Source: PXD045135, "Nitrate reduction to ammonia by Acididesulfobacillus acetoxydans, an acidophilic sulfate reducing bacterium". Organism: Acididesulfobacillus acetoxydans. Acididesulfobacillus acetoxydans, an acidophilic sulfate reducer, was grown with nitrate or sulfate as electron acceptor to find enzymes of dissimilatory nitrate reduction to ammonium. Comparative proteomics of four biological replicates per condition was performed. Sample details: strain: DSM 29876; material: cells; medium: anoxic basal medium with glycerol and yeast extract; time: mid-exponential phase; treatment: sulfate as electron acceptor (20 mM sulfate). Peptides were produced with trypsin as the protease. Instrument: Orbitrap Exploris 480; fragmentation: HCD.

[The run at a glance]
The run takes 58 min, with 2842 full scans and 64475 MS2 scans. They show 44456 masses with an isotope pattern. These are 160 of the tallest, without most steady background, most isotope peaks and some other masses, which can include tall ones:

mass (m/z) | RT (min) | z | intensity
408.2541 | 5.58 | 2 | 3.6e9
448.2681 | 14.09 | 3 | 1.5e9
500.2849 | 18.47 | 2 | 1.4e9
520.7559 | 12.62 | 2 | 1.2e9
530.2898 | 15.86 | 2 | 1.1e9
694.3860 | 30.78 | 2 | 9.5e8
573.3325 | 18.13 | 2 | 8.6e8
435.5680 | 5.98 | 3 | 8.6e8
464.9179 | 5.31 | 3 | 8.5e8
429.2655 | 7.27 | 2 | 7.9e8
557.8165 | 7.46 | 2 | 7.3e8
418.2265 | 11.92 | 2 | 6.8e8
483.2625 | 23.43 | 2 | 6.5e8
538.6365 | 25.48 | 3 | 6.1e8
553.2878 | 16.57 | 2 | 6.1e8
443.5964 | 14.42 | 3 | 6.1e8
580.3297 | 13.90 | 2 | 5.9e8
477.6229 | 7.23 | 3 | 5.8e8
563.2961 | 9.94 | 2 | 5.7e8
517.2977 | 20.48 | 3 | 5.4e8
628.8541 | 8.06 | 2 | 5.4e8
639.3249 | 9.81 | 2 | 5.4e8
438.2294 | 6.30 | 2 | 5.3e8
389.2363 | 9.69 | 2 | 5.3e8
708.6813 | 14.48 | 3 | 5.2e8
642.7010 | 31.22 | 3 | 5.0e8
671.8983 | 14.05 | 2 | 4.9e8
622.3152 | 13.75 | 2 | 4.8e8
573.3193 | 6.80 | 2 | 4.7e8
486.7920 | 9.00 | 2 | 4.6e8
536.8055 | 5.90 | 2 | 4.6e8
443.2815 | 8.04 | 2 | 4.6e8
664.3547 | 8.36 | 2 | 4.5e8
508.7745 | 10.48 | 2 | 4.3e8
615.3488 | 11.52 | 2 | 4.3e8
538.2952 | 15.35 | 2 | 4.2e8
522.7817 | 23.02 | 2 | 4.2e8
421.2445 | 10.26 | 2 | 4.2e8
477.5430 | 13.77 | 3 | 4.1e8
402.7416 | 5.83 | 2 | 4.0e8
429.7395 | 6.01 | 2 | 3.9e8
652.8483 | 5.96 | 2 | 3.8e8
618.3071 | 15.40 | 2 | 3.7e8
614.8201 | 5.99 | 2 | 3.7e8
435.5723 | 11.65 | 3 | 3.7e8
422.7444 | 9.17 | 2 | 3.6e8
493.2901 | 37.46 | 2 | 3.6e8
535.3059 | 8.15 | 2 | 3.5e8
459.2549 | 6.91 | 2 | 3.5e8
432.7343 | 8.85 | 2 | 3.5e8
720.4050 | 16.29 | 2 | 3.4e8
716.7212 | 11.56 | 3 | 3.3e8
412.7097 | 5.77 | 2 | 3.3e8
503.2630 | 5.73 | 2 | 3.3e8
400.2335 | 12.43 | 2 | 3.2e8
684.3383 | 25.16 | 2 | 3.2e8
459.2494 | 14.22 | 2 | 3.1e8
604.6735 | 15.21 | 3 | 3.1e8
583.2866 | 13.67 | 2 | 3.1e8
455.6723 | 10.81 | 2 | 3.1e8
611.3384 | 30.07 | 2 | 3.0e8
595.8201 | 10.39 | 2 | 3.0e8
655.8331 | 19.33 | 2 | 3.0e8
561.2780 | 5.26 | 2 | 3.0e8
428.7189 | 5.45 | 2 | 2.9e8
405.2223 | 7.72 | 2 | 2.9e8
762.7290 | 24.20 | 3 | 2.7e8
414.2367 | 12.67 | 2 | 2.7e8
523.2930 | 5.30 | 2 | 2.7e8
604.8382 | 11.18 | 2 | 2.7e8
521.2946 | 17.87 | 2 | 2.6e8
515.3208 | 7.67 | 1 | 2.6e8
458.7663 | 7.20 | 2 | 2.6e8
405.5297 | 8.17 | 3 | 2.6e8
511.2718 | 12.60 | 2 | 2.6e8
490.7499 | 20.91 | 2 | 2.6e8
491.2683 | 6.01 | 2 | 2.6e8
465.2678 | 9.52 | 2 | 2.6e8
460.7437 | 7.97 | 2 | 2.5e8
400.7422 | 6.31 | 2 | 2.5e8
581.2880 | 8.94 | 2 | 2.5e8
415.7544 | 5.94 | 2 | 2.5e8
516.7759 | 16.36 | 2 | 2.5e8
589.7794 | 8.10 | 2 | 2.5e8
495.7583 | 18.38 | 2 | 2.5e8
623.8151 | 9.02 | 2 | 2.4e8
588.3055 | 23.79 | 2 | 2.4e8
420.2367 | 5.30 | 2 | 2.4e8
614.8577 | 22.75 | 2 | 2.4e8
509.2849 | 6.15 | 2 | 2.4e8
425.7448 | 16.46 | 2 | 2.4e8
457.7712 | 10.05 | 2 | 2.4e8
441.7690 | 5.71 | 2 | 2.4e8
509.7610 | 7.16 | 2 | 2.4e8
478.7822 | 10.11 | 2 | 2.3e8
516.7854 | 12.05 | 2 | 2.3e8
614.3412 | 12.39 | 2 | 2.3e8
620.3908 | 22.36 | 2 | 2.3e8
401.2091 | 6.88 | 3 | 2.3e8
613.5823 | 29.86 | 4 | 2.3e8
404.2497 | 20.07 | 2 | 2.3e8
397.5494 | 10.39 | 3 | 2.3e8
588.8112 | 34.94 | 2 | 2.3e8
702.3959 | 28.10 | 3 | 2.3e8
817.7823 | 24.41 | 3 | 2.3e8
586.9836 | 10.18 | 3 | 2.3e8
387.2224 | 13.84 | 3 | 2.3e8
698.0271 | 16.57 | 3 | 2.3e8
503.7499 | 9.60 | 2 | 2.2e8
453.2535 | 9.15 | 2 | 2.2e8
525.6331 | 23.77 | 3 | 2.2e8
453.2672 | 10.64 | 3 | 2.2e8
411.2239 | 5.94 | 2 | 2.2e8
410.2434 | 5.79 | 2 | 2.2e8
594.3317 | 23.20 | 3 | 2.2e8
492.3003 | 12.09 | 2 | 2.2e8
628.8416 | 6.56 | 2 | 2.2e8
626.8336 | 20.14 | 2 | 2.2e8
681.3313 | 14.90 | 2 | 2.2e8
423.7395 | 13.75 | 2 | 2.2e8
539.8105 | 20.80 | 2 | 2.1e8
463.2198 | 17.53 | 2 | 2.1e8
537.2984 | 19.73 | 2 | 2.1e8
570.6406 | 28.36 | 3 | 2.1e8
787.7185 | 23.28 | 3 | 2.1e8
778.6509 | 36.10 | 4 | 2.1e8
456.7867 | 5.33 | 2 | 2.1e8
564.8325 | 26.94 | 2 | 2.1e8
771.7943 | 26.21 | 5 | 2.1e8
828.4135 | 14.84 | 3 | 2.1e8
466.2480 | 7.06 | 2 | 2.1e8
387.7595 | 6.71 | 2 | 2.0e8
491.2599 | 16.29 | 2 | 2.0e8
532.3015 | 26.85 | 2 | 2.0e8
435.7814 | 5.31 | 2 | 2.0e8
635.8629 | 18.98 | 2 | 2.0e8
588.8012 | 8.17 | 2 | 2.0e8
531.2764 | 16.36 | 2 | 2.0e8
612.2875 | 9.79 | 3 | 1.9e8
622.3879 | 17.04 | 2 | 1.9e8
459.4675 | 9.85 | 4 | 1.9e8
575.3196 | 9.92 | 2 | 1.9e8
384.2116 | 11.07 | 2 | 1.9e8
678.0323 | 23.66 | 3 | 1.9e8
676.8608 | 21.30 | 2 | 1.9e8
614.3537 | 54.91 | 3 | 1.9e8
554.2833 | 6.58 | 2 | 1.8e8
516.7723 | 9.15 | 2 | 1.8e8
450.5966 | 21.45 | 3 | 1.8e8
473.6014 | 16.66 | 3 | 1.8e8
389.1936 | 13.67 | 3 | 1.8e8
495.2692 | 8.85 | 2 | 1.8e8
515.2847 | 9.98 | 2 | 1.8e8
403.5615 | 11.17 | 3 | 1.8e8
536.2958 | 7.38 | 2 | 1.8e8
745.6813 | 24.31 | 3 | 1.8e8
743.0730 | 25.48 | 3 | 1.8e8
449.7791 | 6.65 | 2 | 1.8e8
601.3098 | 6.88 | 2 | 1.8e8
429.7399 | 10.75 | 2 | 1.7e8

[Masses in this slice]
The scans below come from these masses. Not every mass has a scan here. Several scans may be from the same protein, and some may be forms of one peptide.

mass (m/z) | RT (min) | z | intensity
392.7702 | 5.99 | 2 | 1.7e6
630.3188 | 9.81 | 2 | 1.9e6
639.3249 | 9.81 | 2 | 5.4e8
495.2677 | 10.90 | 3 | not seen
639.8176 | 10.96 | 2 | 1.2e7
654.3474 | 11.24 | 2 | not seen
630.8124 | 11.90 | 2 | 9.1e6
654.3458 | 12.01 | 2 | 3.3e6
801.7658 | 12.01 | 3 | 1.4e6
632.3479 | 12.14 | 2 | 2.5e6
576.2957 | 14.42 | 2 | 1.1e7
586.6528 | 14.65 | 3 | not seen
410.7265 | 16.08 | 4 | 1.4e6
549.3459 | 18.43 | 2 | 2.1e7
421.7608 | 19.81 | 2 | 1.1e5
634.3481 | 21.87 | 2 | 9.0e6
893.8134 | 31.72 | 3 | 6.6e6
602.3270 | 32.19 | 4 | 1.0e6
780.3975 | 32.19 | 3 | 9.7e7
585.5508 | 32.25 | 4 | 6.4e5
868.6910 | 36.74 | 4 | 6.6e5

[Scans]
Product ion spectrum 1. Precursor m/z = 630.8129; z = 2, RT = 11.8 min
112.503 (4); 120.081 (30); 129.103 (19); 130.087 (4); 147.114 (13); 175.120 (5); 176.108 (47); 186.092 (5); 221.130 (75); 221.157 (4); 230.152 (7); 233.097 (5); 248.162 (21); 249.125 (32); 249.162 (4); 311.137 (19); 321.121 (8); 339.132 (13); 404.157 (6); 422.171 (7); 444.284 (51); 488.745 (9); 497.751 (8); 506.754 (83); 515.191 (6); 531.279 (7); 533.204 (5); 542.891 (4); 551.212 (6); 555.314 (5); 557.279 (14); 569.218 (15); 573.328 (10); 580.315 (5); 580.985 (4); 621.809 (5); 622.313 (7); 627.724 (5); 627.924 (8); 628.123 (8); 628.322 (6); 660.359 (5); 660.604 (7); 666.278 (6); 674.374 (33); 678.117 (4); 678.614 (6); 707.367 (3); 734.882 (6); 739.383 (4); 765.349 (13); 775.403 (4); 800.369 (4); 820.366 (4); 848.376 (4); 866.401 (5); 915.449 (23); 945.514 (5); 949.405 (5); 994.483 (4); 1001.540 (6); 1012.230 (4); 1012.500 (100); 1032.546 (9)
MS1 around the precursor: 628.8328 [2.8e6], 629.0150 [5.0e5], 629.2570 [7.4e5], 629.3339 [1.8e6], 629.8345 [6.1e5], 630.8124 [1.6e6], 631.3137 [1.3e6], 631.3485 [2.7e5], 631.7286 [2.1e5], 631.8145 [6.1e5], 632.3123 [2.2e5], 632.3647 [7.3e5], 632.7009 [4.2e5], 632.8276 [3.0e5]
Peptide candidates: {"FTPN[-17.0265]GSTEPVTK": "70%"}
Assignments:
m/z 120.081: immonium F
m/z 129.103: y1-H2O
m/z 130.087: y1-NH3
m/z 147.114: y1
m/z 221.130: a2
m/z 230.152: y2-H2O
m/z 248.162: y2
m/z 249.125: b2
m/z 339.132: internal PN[-17.0265]GS
m/z 444.284: y4
m/z 497.751: y10-H2O^2
m/z 506.754: y10^2
m/z 555.314: y5-H2O
m/z 557.279: y11^2
m/z 573.328: y5
m/z 621.809: precursor-H2O^2
m/z 622.313: precursor-H2O^2 isotope
m/z 674.374: y6
m/z 915.449: y9
m/z 994.483: y10-H2O
m/z 1012.500: y10

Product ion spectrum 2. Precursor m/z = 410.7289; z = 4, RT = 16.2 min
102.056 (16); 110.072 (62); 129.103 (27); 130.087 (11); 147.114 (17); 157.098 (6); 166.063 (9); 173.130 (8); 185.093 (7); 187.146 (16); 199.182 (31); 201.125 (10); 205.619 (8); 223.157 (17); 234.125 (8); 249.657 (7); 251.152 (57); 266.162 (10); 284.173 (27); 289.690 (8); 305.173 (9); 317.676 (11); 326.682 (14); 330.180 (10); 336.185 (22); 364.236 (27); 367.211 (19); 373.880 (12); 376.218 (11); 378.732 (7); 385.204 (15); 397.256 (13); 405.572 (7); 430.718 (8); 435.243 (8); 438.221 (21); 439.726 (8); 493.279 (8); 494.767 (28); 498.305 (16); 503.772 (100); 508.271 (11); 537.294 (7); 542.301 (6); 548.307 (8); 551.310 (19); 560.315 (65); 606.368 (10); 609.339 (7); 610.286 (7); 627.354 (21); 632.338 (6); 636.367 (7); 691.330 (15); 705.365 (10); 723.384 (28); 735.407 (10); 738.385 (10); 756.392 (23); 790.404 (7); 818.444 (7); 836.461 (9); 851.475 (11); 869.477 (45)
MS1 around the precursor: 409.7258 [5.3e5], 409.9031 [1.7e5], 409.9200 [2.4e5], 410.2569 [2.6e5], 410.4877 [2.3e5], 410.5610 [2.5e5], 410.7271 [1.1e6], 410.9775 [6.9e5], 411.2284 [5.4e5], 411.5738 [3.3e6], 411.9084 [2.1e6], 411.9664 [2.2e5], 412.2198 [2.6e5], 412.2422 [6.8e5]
Peptide candidates: {"RGSHITVVVGDKKED": "90%"}
Assignments:
m/z 102.056: immonium E
m/z 110.072: immonium H
m/z 251.152: b7^3
m/z 284.173: b8^3
m/z 317.676: b6-H2O^2
m/z 326.682: b6^2
m/z 330.180: y9^3
m/z 367.211: b7-H2O^2
m/z 376.218: b7^2
m/z 438.221: b4
m/z 494.767: y9^2
m/z 551.310: b5
m/z 691.330: y6
m/z 705.365: y13-NH3^2
m/z 790.404: y7
Likely co-fragmented peptide: LLHLEETLHK [z=3] - y1 147.114, b3 364.236, y3 397.256, y4 498.305, b5 606.368, y5 627.354, b6 735.407, y6 756.392, b7 836.461, y7 869.477

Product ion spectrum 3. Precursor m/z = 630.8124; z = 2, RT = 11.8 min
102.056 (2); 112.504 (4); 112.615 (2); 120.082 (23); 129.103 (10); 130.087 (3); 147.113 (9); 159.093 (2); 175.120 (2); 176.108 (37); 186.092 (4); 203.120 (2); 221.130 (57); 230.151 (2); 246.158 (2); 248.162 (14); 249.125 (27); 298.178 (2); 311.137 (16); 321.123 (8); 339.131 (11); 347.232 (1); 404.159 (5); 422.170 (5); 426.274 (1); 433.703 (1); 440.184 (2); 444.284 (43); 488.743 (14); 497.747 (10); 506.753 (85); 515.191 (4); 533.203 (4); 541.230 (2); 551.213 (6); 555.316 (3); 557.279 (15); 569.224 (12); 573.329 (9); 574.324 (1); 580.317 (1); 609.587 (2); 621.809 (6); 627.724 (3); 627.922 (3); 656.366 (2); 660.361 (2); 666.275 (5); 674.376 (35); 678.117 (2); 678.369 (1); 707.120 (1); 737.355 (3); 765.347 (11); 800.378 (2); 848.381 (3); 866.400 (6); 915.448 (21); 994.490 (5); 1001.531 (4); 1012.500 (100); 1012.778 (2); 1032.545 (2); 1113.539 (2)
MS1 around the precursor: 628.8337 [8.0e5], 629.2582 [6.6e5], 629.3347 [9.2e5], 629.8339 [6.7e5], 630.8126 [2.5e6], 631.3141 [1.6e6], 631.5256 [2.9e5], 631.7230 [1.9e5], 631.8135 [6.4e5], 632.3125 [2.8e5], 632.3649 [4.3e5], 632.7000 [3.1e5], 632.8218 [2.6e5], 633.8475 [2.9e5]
Peptide candidates: {"FTPN[-17.0265]GSTEPVTK": "70%"}
Assignments:
m/z 102.056: immonium E
m/z 120.082: immonium F
m/z 129.103: y1-H2O
m/z 130.087: y1-NH3
m/z 147.113: y1
m/z 221.130: a2
m/z 230.151: y2-H2O
m/z 248.162: y2
m/z 249.125: b2
m/z 298.178: internal PVT
m/z 339.131: internal PN[-17.0265]GS
m/z 347.232: y3
m/z 426.274: y4-H2O
m/z 440.184: internal PN[-17.0265]GST
m/z 444.284: y4
m/z 497.747: y10-H2O^2
m/z 506.753: y10^2
m/z 555.316: y5-H2O
m/z 557.279: y11^2
m/z 569.224: internal PN[-17.0265]GSTE
m/z 573.329: y5
m/z 621.809: precursor-H2O^2
m/z 656.366: y6-H2O
m/z 674.376: y6
m/z 915.448: y9
m/z 994.490: y10-H2O
m/z 1012.500: y10
m/z 1113.539: y11

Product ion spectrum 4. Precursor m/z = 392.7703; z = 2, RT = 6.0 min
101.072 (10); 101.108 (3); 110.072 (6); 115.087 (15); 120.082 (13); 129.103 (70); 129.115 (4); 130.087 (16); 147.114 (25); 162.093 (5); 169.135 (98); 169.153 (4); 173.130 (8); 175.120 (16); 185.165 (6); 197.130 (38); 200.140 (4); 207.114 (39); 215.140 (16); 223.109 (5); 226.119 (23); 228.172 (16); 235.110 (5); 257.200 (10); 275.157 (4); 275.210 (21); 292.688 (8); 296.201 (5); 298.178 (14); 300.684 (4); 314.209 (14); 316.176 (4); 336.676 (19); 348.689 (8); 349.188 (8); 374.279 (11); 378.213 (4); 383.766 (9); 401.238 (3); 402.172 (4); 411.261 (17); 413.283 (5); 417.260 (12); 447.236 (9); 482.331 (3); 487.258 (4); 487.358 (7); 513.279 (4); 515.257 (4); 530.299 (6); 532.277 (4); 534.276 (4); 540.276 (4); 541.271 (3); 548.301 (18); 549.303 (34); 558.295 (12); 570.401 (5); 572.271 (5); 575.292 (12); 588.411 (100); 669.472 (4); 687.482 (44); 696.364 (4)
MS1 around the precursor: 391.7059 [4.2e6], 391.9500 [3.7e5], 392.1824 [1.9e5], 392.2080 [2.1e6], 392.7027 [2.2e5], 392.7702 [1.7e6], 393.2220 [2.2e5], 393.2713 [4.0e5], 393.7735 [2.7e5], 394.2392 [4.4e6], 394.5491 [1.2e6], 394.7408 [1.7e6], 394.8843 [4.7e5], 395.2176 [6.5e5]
Peptide candidates: {"PVTKVLK": "85%"}
Assignments:
m/z 101.108: immonium K
m/z 129.103: y1-H2O
m/z 130.087: y1-NH3
m/z 147.114: y1
m/z 169.135: a2
m/z 197.130: b2
m/z 298.178: b3
m/z 383.766: precursor-H2O^2
m/z 487.358: y4
m/z 570.401: y5-H2O
m/z 588.411: y5
m/z 669.472: y6-H2O
m/z 687.482: y6

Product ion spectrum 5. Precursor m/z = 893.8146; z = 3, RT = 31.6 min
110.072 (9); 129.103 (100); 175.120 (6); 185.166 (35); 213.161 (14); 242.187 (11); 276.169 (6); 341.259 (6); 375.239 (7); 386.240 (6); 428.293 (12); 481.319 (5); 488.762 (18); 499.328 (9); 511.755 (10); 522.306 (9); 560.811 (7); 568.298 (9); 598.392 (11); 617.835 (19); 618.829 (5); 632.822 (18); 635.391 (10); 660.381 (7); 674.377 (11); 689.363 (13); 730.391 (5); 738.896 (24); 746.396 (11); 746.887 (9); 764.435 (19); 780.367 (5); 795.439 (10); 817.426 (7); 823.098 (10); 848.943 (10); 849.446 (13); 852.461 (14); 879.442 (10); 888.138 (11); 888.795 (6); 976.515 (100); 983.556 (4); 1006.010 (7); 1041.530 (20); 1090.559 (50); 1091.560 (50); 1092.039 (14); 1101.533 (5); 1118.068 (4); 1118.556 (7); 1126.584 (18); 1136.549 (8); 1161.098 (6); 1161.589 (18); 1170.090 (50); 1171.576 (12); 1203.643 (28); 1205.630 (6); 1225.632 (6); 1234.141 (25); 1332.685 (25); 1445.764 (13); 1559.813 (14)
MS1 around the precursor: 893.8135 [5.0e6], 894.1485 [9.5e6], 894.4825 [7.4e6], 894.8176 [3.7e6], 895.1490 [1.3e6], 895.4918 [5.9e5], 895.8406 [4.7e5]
Peptide candidates: {"VLKSAVANAEHNLELNPDELFVTR": "99%"}
Assignments:
m/z 110.072: immonium H
m/z 175.120: y1
m/z 185.166: a2
m/z 213.161: b2
m/z 242.187: internal LK
m/z 276.169: y2
m/z 341.259: b3
m/z 375.239: y3
m/z 386.240: internal KSAV
m/z 428.293: b4
m/z 481.319: b5-H2O
m/z 488.762: y8^2
m/z 499.328: b5
m/z 522.306: y4
m/z 560.811: b11^2
m/z 598.392: b6
m/z 617.835: b12^2
m/z 635.391: y5
m/z 674.377: b13^2
m/z 730.391: b14-NH3^2
m/z 738.896: b14^2
m/z 764.435: y6
m/z 795.439: b15^2
m/z 823.098: y22^3
m/z 848.943: y14^2
m/z 849.446: y14^2 isotope
m/z 852.461: b16^2
m/z 888.138: precursor-NH3^3
m/z 976.515: y8
m/z 983.556: b10
m/z 1006.010: y17^2
m/z 1041.530: y18^2
m/z 1090.559: y9
m/z 1091.560: y9 isotope
m/z 1118.068: y20-NH3^2
m/z 1126.584: y20^2
m/z 1161.098: y21-H2O^2
m/z 1161.589: y21-NH3^2
m/z 1170.090: y21^2
m/z 1203.643: y10
m/z 1225.632: y22-NH3^2
m/z 1234.141: y22^2
m/z 1332.685: y11
m/z 1445.764: y12
m/z 1559.813: y13

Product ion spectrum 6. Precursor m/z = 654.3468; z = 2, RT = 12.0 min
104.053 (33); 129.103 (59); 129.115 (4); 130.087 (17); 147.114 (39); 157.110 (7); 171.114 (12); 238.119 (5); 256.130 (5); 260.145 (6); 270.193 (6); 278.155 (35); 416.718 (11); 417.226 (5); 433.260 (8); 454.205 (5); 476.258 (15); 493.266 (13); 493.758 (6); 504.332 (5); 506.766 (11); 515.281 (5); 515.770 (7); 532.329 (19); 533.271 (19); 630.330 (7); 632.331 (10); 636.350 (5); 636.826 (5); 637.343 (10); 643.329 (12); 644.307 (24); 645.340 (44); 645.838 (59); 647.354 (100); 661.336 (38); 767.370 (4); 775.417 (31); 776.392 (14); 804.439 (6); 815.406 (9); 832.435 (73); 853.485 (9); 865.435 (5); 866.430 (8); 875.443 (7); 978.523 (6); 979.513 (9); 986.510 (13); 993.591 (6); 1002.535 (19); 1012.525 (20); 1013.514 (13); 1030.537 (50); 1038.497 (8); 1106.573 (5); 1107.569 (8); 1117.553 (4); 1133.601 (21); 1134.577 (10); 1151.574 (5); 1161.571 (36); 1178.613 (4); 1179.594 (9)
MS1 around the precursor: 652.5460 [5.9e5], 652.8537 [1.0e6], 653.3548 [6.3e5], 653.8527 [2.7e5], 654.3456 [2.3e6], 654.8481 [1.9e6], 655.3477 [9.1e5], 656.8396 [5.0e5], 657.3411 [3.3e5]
Peptide candidates: {"RIYVDQGPTMK": "99%"}
Assignments:
m/z 104.053: immonium M
m/z 129.103: y1-H2O
m/z 129.115: a1
m/z 130.087: y1-NH3
m/z 147.114: y1
m/z 238.119: internal GPT-H2O
m/z 256.130: internal GPT
m/z 260.145: y2-H2O
m/z 270.193: b2
m/z 278.155: y2
m/z 416.718: b7^2
m/z 433.260: b3
m/z 476.258: y4
m/z 504.332: a4
m/z 506.766: b9-H2O^2
m/z 515.770: b9^2
m/z 532.329: b4
m/z 533.271: y5
m/z 630.330: b5-NH3
m/z 643.329: y6-H2O
m/z 644.307: y6-NH3
m/z 645.340: precursor-H2O^2
m/z 645.838: precursor-NH3^2
m/z 647.354: b5
m/z 661.336: y6
m/z 775.417: b6
m/z 804.439: a7
m/z 815.406: b7-NH3
m/z 832.435: b7
m/z 875.443: y8
m/z 1002.535: a9
m/z 1012.525: b9-H2O
m/z 1013.514: b9-NH3
m/z 1030.537: b9
m/z 1038.497: y9
m/z 1151.574: y10
m/z 1161.571: b10

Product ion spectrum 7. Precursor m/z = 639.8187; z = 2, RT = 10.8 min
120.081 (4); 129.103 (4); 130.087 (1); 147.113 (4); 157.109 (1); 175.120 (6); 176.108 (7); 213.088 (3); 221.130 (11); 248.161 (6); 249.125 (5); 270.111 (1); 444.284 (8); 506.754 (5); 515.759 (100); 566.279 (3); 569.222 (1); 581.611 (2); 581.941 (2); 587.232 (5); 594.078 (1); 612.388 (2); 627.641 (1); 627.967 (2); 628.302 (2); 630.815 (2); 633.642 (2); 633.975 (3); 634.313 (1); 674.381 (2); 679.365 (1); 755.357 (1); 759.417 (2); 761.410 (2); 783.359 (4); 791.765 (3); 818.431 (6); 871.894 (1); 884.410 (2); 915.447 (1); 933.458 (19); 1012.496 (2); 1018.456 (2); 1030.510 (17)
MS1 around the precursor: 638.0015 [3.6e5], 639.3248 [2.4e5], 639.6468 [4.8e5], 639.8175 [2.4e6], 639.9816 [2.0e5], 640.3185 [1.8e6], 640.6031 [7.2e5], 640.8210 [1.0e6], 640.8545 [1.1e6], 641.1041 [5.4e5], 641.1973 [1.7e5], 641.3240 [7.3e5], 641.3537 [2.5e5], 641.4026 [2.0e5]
Peptide candidates: {"FTPN[+0.9840]GSTEPVTK": "99%"}
Assignments:
m/z 120.081: immonium F
m/z 129.103: y1-H2O
m/z 130.087: y1-NH3
m/z 147.113: y1
m/z 213.088: internal PN[+0.9840]
m/z 221.130: a2
m/z 248.161: y2
m/z 249.125: b2
m/z 270.111: internal PN[+0.9840]G
m/z 444.284: y4
m/z 506.754: y10-H2O^2
m/z 515.759: y10^2
m/z 566.279: y11^2
m/z 587.232: internal PN[+0.9840]GSTE
m/z 630.815: precursor-H2O^2
m/z 674.381: y6
m/z 761.410: y7
m/z 818.431: y8
m/z 915.447: y9-H2O
m/z 933.458: y9
m/z 1012.496: y10-H2O
m/z 1030.510: y10

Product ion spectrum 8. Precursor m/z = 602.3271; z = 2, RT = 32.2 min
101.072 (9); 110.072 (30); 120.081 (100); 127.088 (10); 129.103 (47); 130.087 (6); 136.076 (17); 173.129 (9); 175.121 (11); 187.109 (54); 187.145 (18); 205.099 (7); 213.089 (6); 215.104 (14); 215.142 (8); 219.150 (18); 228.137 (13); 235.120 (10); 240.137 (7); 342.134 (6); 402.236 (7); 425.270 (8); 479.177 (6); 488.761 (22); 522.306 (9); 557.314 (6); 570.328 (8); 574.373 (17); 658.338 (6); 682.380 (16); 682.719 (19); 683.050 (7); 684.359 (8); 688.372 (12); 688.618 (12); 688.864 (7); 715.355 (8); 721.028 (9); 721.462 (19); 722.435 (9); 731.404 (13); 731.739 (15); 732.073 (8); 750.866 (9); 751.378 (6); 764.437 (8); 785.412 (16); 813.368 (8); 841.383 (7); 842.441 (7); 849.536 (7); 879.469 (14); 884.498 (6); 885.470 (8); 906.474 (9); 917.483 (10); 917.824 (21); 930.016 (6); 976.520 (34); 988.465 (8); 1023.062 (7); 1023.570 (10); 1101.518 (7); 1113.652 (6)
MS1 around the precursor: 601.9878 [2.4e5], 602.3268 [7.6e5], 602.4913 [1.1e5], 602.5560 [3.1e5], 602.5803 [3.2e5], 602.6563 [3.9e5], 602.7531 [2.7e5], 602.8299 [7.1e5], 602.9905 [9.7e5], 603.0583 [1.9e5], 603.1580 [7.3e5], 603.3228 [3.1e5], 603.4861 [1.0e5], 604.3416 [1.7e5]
Relative to scan 5, this peptide measures about 1475.78 Da lighter. Shared peaks include that scan's y1, y4, y6, y8 and y8^2.
Peptide candidates: {"LNPDELFVTR": "99%"}
Assignments:
m/z 120.081: immonium F
m/z 175.121: y1
m/z 228.137: b2
m/z 342.134: internal PDE
m/z 488.761: y8^2
m/z 522.306: y4
m/z 764.437: y6
m/z 879.469: y7
m/z 976.520: y8

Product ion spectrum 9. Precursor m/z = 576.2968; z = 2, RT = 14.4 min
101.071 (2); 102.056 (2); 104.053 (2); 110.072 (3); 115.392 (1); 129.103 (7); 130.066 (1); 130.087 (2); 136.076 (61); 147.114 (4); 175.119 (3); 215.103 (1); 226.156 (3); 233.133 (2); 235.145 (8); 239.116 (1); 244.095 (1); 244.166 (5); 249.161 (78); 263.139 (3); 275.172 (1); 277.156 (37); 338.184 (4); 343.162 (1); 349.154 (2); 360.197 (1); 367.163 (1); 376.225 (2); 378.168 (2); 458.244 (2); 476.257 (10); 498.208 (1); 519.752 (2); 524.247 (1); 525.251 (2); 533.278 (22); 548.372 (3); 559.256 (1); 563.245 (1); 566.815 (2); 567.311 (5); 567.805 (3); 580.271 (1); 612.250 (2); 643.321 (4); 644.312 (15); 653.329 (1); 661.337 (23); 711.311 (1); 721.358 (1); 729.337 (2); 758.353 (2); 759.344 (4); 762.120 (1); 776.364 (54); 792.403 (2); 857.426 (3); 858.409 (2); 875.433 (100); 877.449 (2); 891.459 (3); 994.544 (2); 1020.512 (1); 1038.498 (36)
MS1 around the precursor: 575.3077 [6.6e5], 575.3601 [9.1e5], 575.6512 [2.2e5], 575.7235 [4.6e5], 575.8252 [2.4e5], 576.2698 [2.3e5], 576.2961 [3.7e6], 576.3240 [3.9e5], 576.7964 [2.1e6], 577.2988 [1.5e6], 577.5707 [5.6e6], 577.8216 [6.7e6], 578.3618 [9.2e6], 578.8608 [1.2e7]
Relative to scan 6, the neutral mass is about 156.10 Da lighter. The peaks in common include that scan's y1, y4, y5, y6, y8 and y9. Shifted by that mass: scan 6's b3 to 277.156 (b2 here), b4 to 376.225 (b3 here).
Peptide candidates: {"IYVDQGPTMK": "99%"}
Assignments:
m/z 101.071: immonium Q
m/z 104.053: immonium M
m/z 129.103: y1-H2O
m/z 130.087: y1-NH3
m/z 136.076: immonium Y
m/z 147.114: y1
m/z 215.103: internal VD
m/z 235.145: internal YV-CO
m/z 244.095: internal DQ
m/z 249.161: a2
m/z 263.139: internal YV
m/z 277.156: b2
m/z 343.162: internal VDQ
m/z 376.225: b3
m/z 378.168: internal YVD
m/z 458.244: y4-H2O
m/z 476.257: y4
m/z 519.752: y9^2
m/z 533.278: y5
m/z 643.321: y6-H2O
m/z 644.312: y6-NH3
m/z 661.337: y6
m/z 758.353: y7-H2O
m/z 759.344: y7-NH3
m/z 776.364: y7
m/z 857.426: y8-H2O
m/z 858.409: y8-NH3
m/z 875.433: y8
m/z 1038.498: y9

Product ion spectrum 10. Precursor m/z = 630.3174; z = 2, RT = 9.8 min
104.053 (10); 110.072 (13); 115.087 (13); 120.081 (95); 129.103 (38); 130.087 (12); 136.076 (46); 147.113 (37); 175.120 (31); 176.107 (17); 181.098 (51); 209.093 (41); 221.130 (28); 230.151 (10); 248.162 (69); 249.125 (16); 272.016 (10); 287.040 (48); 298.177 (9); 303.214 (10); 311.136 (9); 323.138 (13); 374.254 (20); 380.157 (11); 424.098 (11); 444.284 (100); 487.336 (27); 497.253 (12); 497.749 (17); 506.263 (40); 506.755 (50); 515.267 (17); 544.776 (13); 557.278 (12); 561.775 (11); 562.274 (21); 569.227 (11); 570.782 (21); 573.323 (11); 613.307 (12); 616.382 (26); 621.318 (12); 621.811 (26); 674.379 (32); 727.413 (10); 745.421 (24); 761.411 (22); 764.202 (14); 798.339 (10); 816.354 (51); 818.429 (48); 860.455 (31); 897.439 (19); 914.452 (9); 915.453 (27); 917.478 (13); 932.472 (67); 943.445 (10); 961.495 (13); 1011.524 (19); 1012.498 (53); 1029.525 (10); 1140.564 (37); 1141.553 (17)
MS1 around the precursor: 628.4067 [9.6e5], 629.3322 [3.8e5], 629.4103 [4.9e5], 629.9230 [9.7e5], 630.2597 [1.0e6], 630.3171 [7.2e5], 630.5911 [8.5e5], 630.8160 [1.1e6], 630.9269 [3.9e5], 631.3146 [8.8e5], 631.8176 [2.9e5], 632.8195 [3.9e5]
Compared with scan 7, this peptide measures about 19.00 Da lighter. Recurring here: scan 7's y1, y2, y4, y6, y7 and y8.
Peptide candidates: {"FT[-18.0106]PNGSTEPVTK": "85%"}
Assignments:
m/z 120.081: immonium F
m/z 129.103: y1-H2O
m/z 130.087: y1-NH3
m/z 147.113: y1
m/z 181.098: internal T[-18.0106]P
m/z 230.151: y2-H2O
m/z 248.162: y2
m/z 298.177: internal PVT
m/z 444.284: y4
m/z 506.263: y10-H2O^2
m/z 506.755: y10-NH3^2
m/z 515.267: y10^2
m/z 573.323: y5
m/z 621.318: precursor-H2O^2
m/z 621.811: precursor-NH3^2
m/z 674.379: y6
m/z 761.411: y7
m/z 798.339: b8-H2O
m/z 816.354: b8
m/z 818.429: y8
m/z 915.453: y9-NH3
m/z 932.472: y9
m/z 1011.524: y10-H2O
m/z 1012.498: y10-NH3
m/z 1029.525: y10

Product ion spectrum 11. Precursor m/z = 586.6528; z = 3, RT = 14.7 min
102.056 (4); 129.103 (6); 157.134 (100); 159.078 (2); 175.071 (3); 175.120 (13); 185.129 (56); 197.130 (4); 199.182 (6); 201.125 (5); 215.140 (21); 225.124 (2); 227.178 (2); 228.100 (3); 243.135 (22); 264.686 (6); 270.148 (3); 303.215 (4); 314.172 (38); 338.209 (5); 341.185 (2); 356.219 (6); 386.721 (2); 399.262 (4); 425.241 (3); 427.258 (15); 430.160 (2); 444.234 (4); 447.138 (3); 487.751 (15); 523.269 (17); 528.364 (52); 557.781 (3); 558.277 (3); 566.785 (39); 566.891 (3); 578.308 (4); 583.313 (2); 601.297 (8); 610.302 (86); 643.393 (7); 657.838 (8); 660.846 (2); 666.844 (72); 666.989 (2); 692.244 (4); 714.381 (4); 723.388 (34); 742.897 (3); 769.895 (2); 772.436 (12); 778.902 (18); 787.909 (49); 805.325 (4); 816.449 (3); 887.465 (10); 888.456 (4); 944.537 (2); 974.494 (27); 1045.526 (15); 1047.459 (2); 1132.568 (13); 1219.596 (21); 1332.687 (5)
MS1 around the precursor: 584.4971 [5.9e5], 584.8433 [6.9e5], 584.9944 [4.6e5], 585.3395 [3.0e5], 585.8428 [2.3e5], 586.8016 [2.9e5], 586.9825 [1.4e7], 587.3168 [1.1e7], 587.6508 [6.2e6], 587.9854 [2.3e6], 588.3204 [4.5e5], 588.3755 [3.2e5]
Peptide candidates: unknown
Seems to contain ions of: AIEILSSASDEDPKKR [z=3] - y1 175.120, b2 185.129, y2 303.215, b3 314.172, b4 427.258, y4 528.364, y5 643.393, y6 772.436, y8 974.494, y9 1045.526, y11 1219.596

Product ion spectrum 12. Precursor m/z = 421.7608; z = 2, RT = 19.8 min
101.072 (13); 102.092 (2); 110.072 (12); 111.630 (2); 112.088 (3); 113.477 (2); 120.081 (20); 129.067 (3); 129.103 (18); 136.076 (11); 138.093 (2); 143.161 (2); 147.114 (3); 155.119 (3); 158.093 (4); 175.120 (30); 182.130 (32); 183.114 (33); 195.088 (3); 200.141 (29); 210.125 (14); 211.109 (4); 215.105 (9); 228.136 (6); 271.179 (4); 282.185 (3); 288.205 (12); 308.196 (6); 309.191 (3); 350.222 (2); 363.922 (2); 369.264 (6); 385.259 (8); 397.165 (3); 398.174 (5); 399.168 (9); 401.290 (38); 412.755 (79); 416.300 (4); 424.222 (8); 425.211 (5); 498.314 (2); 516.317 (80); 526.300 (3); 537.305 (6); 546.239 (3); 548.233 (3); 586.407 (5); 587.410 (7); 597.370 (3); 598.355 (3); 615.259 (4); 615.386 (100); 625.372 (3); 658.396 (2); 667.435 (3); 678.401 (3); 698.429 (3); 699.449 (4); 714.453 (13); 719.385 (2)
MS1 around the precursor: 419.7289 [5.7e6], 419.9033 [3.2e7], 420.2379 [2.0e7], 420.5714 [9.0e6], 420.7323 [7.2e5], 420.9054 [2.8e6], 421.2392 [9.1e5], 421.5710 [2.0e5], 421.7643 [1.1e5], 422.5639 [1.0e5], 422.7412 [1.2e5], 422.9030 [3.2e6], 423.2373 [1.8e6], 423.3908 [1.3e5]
Peptide candidates: {"QVVDLIR": "99%"}
Assignments:
m/z 101.072: a1
m/z 112.088: immonium R-NH3
m/z 158.093: y1-NH3
m/z 175.120: y1
m/z 200.141: a2
m/z 210.125: b2-H2O
m/z 211.109: b2-NH3
m/z 215.105: internal VD
m/z 228.136: b2
m/z 271.179: y2-NH3
m/z 288.205: y2
m/z 308.196: y5^2
m/z 309.191: b3-H2O
m/z 401.290: y3
m/z 412.755: precursor-H2O^2
m/z 424.222: b4-H2O
m/z 516.317: y4
m/z 537.305: b5-H2O
m/z 597.370: y5-H2O
m/z 598.355: y5-NH3
m/z 615.386: y5
m/z 714.453: y6

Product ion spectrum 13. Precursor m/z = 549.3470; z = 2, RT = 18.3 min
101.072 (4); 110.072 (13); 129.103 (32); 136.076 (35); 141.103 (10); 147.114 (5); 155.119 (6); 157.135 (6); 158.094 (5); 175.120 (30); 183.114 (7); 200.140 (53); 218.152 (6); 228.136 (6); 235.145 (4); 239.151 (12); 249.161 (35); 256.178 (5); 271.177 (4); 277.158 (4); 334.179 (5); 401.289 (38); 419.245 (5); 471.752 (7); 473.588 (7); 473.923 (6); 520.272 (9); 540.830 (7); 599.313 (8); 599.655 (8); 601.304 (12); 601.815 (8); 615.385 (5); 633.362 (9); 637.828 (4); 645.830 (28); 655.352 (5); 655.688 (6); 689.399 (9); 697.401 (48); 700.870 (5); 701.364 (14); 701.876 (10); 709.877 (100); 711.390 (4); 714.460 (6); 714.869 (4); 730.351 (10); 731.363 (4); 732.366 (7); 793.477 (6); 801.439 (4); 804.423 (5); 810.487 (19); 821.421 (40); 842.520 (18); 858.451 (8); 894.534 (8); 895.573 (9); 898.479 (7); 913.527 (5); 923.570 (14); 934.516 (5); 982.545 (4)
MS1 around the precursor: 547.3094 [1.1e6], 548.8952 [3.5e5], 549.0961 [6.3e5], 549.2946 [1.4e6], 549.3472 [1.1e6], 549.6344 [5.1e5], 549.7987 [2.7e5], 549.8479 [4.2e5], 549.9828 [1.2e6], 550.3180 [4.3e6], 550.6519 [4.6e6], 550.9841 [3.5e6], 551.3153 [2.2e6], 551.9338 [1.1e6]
Relative to scan 12, the neutral mass is about 255.17 Da heavier. The peaks in common include that scan's y1, y3, y5 and y6.
Peptide candidates: {"VRQVVDLIR": "99%"}
Assignments:
m/z 101.072: immonium Q
m/z 158.094: y1-NH3
m/z 175.120: y1
m/z 239.151: b2-NH3
m/z 256.178: b2
m/z 271.177: y2-NH3
m/z 401.289: y3
m/z 540.830: precursor-NH3^2
m/z 615.385: y5
m/z 697.401: b6
m/z 714.460: y6
m/z 810.487: b7
m/z 842.520: y7
m/z 895.573: a8
m/z 923.570: b8

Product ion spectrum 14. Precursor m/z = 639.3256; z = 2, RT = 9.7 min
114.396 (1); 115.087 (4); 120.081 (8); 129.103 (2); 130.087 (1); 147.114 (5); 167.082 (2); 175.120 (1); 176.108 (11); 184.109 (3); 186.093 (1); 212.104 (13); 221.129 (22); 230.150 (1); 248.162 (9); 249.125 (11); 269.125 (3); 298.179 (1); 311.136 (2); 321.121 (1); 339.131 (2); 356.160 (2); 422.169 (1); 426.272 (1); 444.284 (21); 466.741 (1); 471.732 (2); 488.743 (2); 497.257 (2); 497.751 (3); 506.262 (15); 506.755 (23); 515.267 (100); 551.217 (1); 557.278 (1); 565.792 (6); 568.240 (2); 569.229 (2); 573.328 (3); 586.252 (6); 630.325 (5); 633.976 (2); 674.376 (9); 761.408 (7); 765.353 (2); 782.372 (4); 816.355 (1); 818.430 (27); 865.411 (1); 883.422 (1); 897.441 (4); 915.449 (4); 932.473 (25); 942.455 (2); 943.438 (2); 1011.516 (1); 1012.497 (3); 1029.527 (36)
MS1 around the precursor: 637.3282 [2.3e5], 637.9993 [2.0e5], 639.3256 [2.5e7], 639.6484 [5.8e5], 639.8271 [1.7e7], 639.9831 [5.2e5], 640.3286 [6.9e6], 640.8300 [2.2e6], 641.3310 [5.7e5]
Compared with scan 7, this peptide measures about 0.99 Da lighter. Recurring here: that scan's b2, y1, y2, y4, y6, y7 and y8. Moved by the same mass, divided by the ion's charge: that scan's y9 to 932.473, y10 to 1029.527, y10^2 to 515.267, y11^2 to 565.792.
Peptide candidates: {"FTPNGSTEPVTK": "99%"}
Assignments:
m/z 120.081: immonium F
m/z 129.103: y1-H2O
m/z 130.087: y1-NH3
m/z 147.114: y1
m/z 184.109: internal PN-CO
m/z 212.104: internal PN
m/z 221.129: a2
m/z 230.150: y2-H2O
m/z 248.162: y2
m/z 249.125: b2
m/z 269.125: internal PNG
m/z 298.179: internal PVT
m/z 356.160: internal PNGS
m/z 426.272: y4-H2O
m/z 444.284: y4
m/z 466.741: y9^2
m/z 506.262: y10-H2O^2
m/z 506.755: y10-NH3^2
m/z 515.267: y10^2
m/z 557.278: y11-NH3^2
m/z 565.792: y11^2
m/z 573.328: y5
m/z 586.252: internal PNGSTE
m/z 630.325: precursor-H2O^2
m/z 674.376: y6
m/z 761.408: y7
m/z 816.355: b8-H2O
m/z 818.430: y8
m/z 915.449: y9-NH3
m/z 932.473: y9
m/z 1011.516: y10-H2O
m/z 1012.497: y10-NH3
m/z 1029.527: y10

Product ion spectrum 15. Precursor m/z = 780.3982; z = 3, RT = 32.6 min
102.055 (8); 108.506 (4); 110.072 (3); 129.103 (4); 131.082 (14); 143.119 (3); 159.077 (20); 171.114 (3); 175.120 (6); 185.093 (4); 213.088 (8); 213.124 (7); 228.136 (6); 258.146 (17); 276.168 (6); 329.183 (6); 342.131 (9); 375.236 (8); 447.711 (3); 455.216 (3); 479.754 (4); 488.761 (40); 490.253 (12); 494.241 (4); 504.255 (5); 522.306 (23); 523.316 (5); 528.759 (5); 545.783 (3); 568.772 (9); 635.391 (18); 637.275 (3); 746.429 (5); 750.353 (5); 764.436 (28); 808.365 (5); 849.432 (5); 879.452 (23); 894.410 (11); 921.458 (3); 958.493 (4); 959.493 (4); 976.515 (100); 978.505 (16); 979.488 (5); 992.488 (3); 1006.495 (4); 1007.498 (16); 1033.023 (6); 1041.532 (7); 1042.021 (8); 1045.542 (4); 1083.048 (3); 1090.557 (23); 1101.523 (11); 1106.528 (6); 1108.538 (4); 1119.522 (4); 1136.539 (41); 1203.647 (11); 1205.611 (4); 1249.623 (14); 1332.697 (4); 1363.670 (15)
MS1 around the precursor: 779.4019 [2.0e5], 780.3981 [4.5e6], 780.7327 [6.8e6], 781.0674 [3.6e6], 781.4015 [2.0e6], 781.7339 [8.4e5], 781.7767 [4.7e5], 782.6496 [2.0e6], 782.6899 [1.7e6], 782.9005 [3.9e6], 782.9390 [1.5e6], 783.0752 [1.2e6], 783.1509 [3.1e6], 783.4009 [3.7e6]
Relative to scan 5, this peptide measures about 340.25 Da lighter. Recurring here: that scan's y5, y6, y8, y8^2, y9, y10, y11 and y18^2. Moved by the same mass, divided by the ion's charge: that scan's b5 to 159.077 (b2 here), b6 to 258.146 (b3 here), b12^2 to 447.711 (b9^2 here), b13^2 to 504.255 (b10^2 here), b14^2 to 568.772 (b11^2 here).
Peptide candidates: {"SAVANAEHNLELNPDELFVTR": "99%"}
Assignments:
m/z 102.055: immonium E
m/z 110.072: immonium H
m/z 131.082: a2
m/z 143.119: internal AV-CO
m/z 159.077: b2
m/z 171.114: internal AV
m/z 175.120: y1
m/z 185.093: internal PD-CO
m/z 213.088: internal PD
m/z 228.136: internal NL
m/z 258.146: b3
m/z 276.168: y2
m/z 329.183: b4
m/z 342.131: internal PDE
m/z 375.236: y3
m/z 447.711: b9^2
m/z 455.216: internal PDEL
m/z 479.754: y8-H2O^2
m/z 488.761: y8^2
m/z 494.241: internal EHNL
m/z 504.255: b10^2
m/z 522.306: y4
m/z 545.783: y9^2
m/z 568.772: b11^2
m/z 635.391: y5
m/z 746.429: y6-H2O
m/z 764.436: y6
m/z 894.410: b9
m/z 959.493: y8-NH3
m/z 976.515: y8
m/z 1007.498: b10
m/z 1041.532: y18^2
m/z 1090.557: y9
m/z 1108.538: a11
m/z 1119.522: b11-NH3
m/z 1136.539: b11
m/z 1203.647: y10
m/z 1249.623: b12
m/z 1332.697: y11
m/z 1363.670: b13

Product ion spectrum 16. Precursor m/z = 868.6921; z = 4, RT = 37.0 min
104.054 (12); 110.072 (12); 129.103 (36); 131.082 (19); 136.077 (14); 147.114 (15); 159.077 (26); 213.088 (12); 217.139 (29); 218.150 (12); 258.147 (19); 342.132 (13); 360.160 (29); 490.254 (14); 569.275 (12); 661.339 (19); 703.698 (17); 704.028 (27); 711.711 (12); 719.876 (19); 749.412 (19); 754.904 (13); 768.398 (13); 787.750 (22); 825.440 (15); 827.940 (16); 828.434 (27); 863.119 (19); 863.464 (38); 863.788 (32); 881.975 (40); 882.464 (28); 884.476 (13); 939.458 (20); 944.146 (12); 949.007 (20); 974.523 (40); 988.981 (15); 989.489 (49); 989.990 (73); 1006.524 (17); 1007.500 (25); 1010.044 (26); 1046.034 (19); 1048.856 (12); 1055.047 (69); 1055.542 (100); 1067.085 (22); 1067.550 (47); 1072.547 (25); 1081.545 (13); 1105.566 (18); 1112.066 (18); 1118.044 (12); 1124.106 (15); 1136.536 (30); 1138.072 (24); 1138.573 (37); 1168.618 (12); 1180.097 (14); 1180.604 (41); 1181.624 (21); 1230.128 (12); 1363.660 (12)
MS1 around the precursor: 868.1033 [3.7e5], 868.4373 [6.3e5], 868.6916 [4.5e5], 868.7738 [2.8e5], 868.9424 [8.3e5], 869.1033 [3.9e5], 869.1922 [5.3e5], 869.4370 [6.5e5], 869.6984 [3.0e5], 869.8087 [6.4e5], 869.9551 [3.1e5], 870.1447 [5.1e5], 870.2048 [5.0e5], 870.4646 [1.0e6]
Compared with scan 15, the neutral mass is about 1132.57 Da heavier. The peaks in common include that scan's b2, b3, b10, b11 and b13. Moved by the same mass, divided by the ion's charge: scan 15's y8^2 to 1055.047 (y18^2 here), y9^2 to 1112.066 (y19^2 here).
Peptide candidates: {"SAVANAEHNLELNPDELFVTRIYVDQGPTMK": "90%"}
Assignments:
m/z 104.054: immonium M
m/z 110.072: immonium H
m/z 129.103: y1-H2O
m/z 131.082: a2
m/z 136.077: immonium Y
m/z 147.114: y1
m/z 159.077: b2
m/z 258.147: b3
m/z 342.132: internal PDE
m/z 661.339: y6
m/z 703.698: y18^3
m/z 704.028: y18^3 isotope
m/z 827.940: y14^2
m/z 884.476: y15^2
m/z 949.007: y16^2
m/z 989.489: b10-H2O
m/z 1006.524: y17^2
m/z 1007.500: b10
m/z 1046.034: y18-H2O^2
m/z 1055.047: y18^2
m/z 1055.542: y18^2 isotope
m/z 1112.066: y19^2
m/z 1136.536: b11
m/z 1168.618: y20^2
m/z 1363.660: b13

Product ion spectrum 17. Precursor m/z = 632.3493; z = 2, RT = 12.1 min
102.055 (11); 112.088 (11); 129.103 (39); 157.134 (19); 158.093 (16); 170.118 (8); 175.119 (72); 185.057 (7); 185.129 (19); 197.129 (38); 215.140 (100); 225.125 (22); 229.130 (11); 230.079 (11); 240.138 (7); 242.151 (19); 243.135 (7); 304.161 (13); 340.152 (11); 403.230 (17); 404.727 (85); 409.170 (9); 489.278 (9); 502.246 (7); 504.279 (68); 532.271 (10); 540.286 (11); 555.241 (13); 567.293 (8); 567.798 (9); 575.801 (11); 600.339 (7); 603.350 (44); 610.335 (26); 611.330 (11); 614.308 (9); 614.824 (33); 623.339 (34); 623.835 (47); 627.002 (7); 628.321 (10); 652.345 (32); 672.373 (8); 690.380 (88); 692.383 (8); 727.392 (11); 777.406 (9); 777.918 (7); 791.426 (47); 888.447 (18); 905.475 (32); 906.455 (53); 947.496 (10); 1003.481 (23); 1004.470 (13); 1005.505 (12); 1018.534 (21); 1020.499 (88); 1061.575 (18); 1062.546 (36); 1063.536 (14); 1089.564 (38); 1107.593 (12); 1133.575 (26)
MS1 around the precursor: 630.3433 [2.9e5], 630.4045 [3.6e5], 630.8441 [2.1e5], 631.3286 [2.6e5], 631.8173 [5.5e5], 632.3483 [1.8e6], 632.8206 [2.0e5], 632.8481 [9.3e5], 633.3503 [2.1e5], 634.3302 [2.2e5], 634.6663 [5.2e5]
Peptide candidates: {"LAGVDRYATAAR": "99%"}
Assignments:
m/z 112.088: immonium R-NH3
m/z 157.134: a2
m/z 158.093: y1-NH3
m/z 175.119: y1
m/z 185.129: b2
m/z 229.130: y2-NH3
m/z 242.151: b3
m/z 404.727: y7^2
m/z 489.278: y5
m/z 540.286: y10^2
m/z 567.293: y11-NH3^2
m/z 567.798: y11-NH3^2 isotope
m/z 575.801: y11^2
m/z 623.339: precursor-H2O^2
m/z 623.835: precursor-NH3^2
m/z 652.345: y6
m/z 791.426: y7-NH3
m/z 905.475: y8-H2O
m/z 906.455: y8-NH3
m/z 947.496: b9
m/z 1005.505: y9-NH3
m/z 1018.534: b10
m/z 1061.575: a11
m/z 1062.546: y10-NH3
m/z 1089.564: b11
m/z 1133.575: y11-NH3
Likely co-fragmented peptide: EIDNTSVTVER [z=2] - b2 243.135, y2 304.161, y3 403.230, y4 504.279, y5 603.350, y6 690.380, y9 1020.499

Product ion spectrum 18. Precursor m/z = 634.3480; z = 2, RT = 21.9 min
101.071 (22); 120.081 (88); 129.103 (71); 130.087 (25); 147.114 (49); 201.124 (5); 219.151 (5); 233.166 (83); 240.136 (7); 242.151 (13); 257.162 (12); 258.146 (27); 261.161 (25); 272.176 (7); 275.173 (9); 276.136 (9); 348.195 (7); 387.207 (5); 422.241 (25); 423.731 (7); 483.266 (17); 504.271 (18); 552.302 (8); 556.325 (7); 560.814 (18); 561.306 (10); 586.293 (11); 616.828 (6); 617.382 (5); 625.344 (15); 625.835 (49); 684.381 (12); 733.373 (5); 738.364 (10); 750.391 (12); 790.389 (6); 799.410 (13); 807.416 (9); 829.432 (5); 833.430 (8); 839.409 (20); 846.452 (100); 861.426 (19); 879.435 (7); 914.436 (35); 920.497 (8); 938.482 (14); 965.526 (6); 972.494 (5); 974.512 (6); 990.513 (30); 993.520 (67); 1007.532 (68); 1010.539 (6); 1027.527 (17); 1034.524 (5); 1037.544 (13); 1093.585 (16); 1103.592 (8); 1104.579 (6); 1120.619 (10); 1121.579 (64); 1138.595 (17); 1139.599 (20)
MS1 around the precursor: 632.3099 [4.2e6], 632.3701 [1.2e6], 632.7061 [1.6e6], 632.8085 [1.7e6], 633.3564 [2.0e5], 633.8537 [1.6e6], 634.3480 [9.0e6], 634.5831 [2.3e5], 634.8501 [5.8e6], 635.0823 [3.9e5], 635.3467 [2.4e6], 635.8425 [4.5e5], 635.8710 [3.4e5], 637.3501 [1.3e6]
Peptide candidates: {"FLSLRNDFQK": "99%"}
Assignments:
m/z 101.071: immonium Q
m/z 120.081: immonium F
m/z 129.103: y1-H2O
m/z 130.087: y1-NH3
m/z 147.114: y1
m/z 201.124: internal LS
m/z 233.166: a2
m/z 257.162: y2-H2O
m/z 258.146: y2-NH3
m/z 261.161: b2
m/z 275.173: y2
m/z 276.136: internal FQ
m/z 348.195: b3
m/z 422.241: y3
m/z 423.731: b7^2
m/z 504.271: y8^2
m/z 552.302: y9-NH3^2
m/z 560.814: y9^2
m/z 617.382: b5
m/z 625.344: precursor-H2O^2
m/z 625.835: precursor-NH3^2
m/z 790.389: y6-NH3
m/z 807.416: y6
m/z 829.432: b7-NH3
m/z 846.452: b7
m/z 920.497: y7
m/z 965.526: a8
m/z 990.513: y8-NH3
m/z 993.520: b8
m/z 1007.532: y8
m/z 1093.585: a9
m/z 1103.592: y9-NH3
m/z 1120.619: y9
m/z 1121.579: b9
Likely co-fragmented peptide: AGLLDDQGNLPR [z=2] - b3 242.151, y2 272.176, y5 556.325, y6 684.381, y7 799.410, y8 914.436, y9 1027.527

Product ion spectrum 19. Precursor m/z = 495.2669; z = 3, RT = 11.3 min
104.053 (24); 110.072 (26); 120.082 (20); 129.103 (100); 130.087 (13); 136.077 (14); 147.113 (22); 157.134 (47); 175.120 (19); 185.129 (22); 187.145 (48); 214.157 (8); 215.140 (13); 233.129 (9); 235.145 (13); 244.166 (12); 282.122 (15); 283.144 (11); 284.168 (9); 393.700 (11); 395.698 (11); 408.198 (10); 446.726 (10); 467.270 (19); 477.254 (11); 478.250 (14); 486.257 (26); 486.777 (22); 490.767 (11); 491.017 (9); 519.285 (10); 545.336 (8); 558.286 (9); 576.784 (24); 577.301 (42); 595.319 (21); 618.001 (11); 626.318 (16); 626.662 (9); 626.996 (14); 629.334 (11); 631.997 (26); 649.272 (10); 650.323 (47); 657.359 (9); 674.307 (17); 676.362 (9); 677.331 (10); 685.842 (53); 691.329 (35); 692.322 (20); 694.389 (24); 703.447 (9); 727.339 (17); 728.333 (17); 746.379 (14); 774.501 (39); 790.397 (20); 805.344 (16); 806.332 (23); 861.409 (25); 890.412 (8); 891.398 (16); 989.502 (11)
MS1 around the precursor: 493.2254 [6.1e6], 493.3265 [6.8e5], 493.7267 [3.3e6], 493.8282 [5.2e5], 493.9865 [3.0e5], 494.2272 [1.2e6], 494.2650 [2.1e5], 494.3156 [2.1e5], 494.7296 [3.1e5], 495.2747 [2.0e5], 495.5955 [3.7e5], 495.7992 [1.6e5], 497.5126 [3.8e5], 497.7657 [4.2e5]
Relative to scan 2, the neutral mass is about 156.11 Da lighter. Shared peaks include scan 2's y6 and y7. Shifted by that mass: that scan's b4 to 282.122 (b3 here).
Peptide candidates: {"GSHITVVVGDKKED": "90%"}
Assignments:
m/z 110.072: immonium H
m/z 282.122: b3
m/z 395.698: y7^2
m/z 486.257: y9-NH3^2
m/z 519.285: y4
m/z 577.301: b6-H2O
m/z 595.319: b6
m/z 674.307: y6-NH3
m/z 691.329: y6
m/z 694.389: b7
m/z 790.397: y7

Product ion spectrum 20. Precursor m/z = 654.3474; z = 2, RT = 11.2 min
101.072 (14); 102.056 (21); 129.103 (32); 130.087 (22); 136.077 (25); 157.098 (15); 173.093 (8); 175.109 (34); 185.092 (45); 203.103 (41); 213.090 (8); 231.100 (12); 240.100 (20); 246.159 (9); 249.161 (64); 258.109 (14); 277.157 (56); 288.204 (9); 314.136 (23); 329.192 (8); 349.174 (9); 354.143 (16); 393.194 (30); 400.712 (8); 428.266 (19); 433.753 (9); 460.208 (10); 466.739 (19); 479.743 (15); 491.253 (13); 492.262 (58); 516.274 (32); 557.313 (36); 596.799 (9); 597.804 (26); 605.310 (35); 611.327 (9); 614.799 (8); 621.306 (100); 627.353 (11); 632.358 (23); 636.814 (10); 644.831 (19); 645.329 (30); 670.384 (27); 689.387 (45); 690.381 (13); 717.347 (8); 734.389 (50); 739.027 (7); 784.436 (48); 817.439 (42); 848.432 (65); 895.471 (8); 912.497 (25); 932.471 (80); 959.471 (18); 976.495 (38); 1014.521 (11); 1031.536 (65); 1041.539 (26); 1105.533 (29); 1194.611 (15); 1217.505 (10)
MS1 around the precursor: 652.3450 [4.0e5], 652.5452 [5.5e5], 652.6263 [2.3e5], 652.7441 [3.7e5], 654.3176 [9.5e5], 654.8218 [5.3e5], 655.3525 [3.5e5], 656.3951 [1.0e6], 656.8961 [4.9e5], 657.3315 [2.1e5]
Compared with scan 9, the neutral mass is about 156.10 Da heavier. Shared peaks include that scan's b2. Moved by the same mass: scan 9's y4 to 632.358 (y5 here), y5 to 689.387 (y6 here), y6 to 817.439 (y7 here), y7 to 932.471 (y8 here), y8 to 1031.536 (y9 here).
Peptide candidates: {"IYVDQGPTMKR": "99%"}
Assignments:
m/z 101.072: immonium Q
m/z 136.077: immonium Y
m/z 249.161: a2
m/z 277.157: b2
m/z 400.712: y7-NH3^2
m/z 466.739: y8^2
m/z 491.253: b4
m/z 516.274: y9^2
m/z 597.804: y10^2
m/z 632.358: y5
m/z 689.387: y6
m/z 817.439: y7
m/z 932.471: y8
m/z 1014.521: y9-NH3
m/z 1031.536: y9
m/z 1194.611: y10
Likely co-fragmented peptide: TTEQNLEVM[+15.9949]AR [z=2] - b2 203.103, y2 246.159, y3 393.194, b4 460.208, y4 492.262, y5 621.306, y6 734.389, y7 848.432, y8 976.495, y9 1105.533

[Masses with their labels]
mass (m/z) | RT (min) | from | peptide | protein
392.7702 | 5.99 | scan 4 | PVTKVLK | rplV
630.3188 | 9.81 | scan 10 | FT[-18.0106]PNGSTEPVTK | rplV
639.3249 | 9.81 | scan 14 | FTPNGSTEPVTK | rplV
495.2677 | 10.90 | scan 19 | GSHITVVVGDKKED | rplV
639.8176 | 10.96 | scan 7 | FTPN[+0.9840]GSTEPVTK | rplV
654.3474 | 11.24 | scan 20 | IYVDQGPTMKR | rplV
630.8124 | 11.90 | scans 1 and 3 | FTPN[-17.0265]GSTEPVTK (uncertain) | rplV, if the peptide is right
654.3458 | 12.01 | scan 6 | RIYVDQGPTMK | rplV
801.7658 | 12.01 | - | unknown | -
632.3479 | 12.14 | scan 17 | LAGVDRYATAAR | Glycoside hydrolase superfamily (A0A8S0W691)
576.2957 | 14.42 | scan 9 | IYVDQGPTMK | rplV
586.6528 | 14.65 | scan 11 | unknown | -
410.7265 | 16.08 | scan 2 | RGSHITVVVGDKKED | rplV
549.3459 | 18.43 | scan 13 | VRQVVDLIR | rplV
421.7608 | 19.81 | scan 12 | QVVDLIR | rplV
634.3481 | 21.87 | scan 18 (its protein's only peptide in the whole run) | FLSLRNDFQK | Uncharacterized protein (A0A8S0W948) (rests on one peptide)
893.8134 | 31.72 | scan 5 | VLKSAVANAEHNLELNPDELFVTR | rplV
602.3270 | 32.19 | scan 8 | LNPDELFVTR | rplV
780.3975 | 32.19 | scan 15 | SAVANAEHNLELNPDELFVTR | rplV
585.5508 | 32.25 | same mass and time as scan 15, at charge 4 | SAVANAEHNLELNPDELFVTR | rplV
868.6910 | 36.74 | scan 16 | SAVANAEHNLELNPDELFVTRIYVDQGPTMK | rplV

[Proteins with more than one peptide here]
- Scans 2, 4, 5, 6, 7, 8, 9, 10, 12, 13, 14, 15, 16, 19 and 20: 13 peptides of Large ribosomal subunit protein uL22 (rplV, A0A8S0XAN2). These scans cover residues 17-25, 38-84 and 99-113 of its 113 residues. Scans 1 and 3 may belong here too.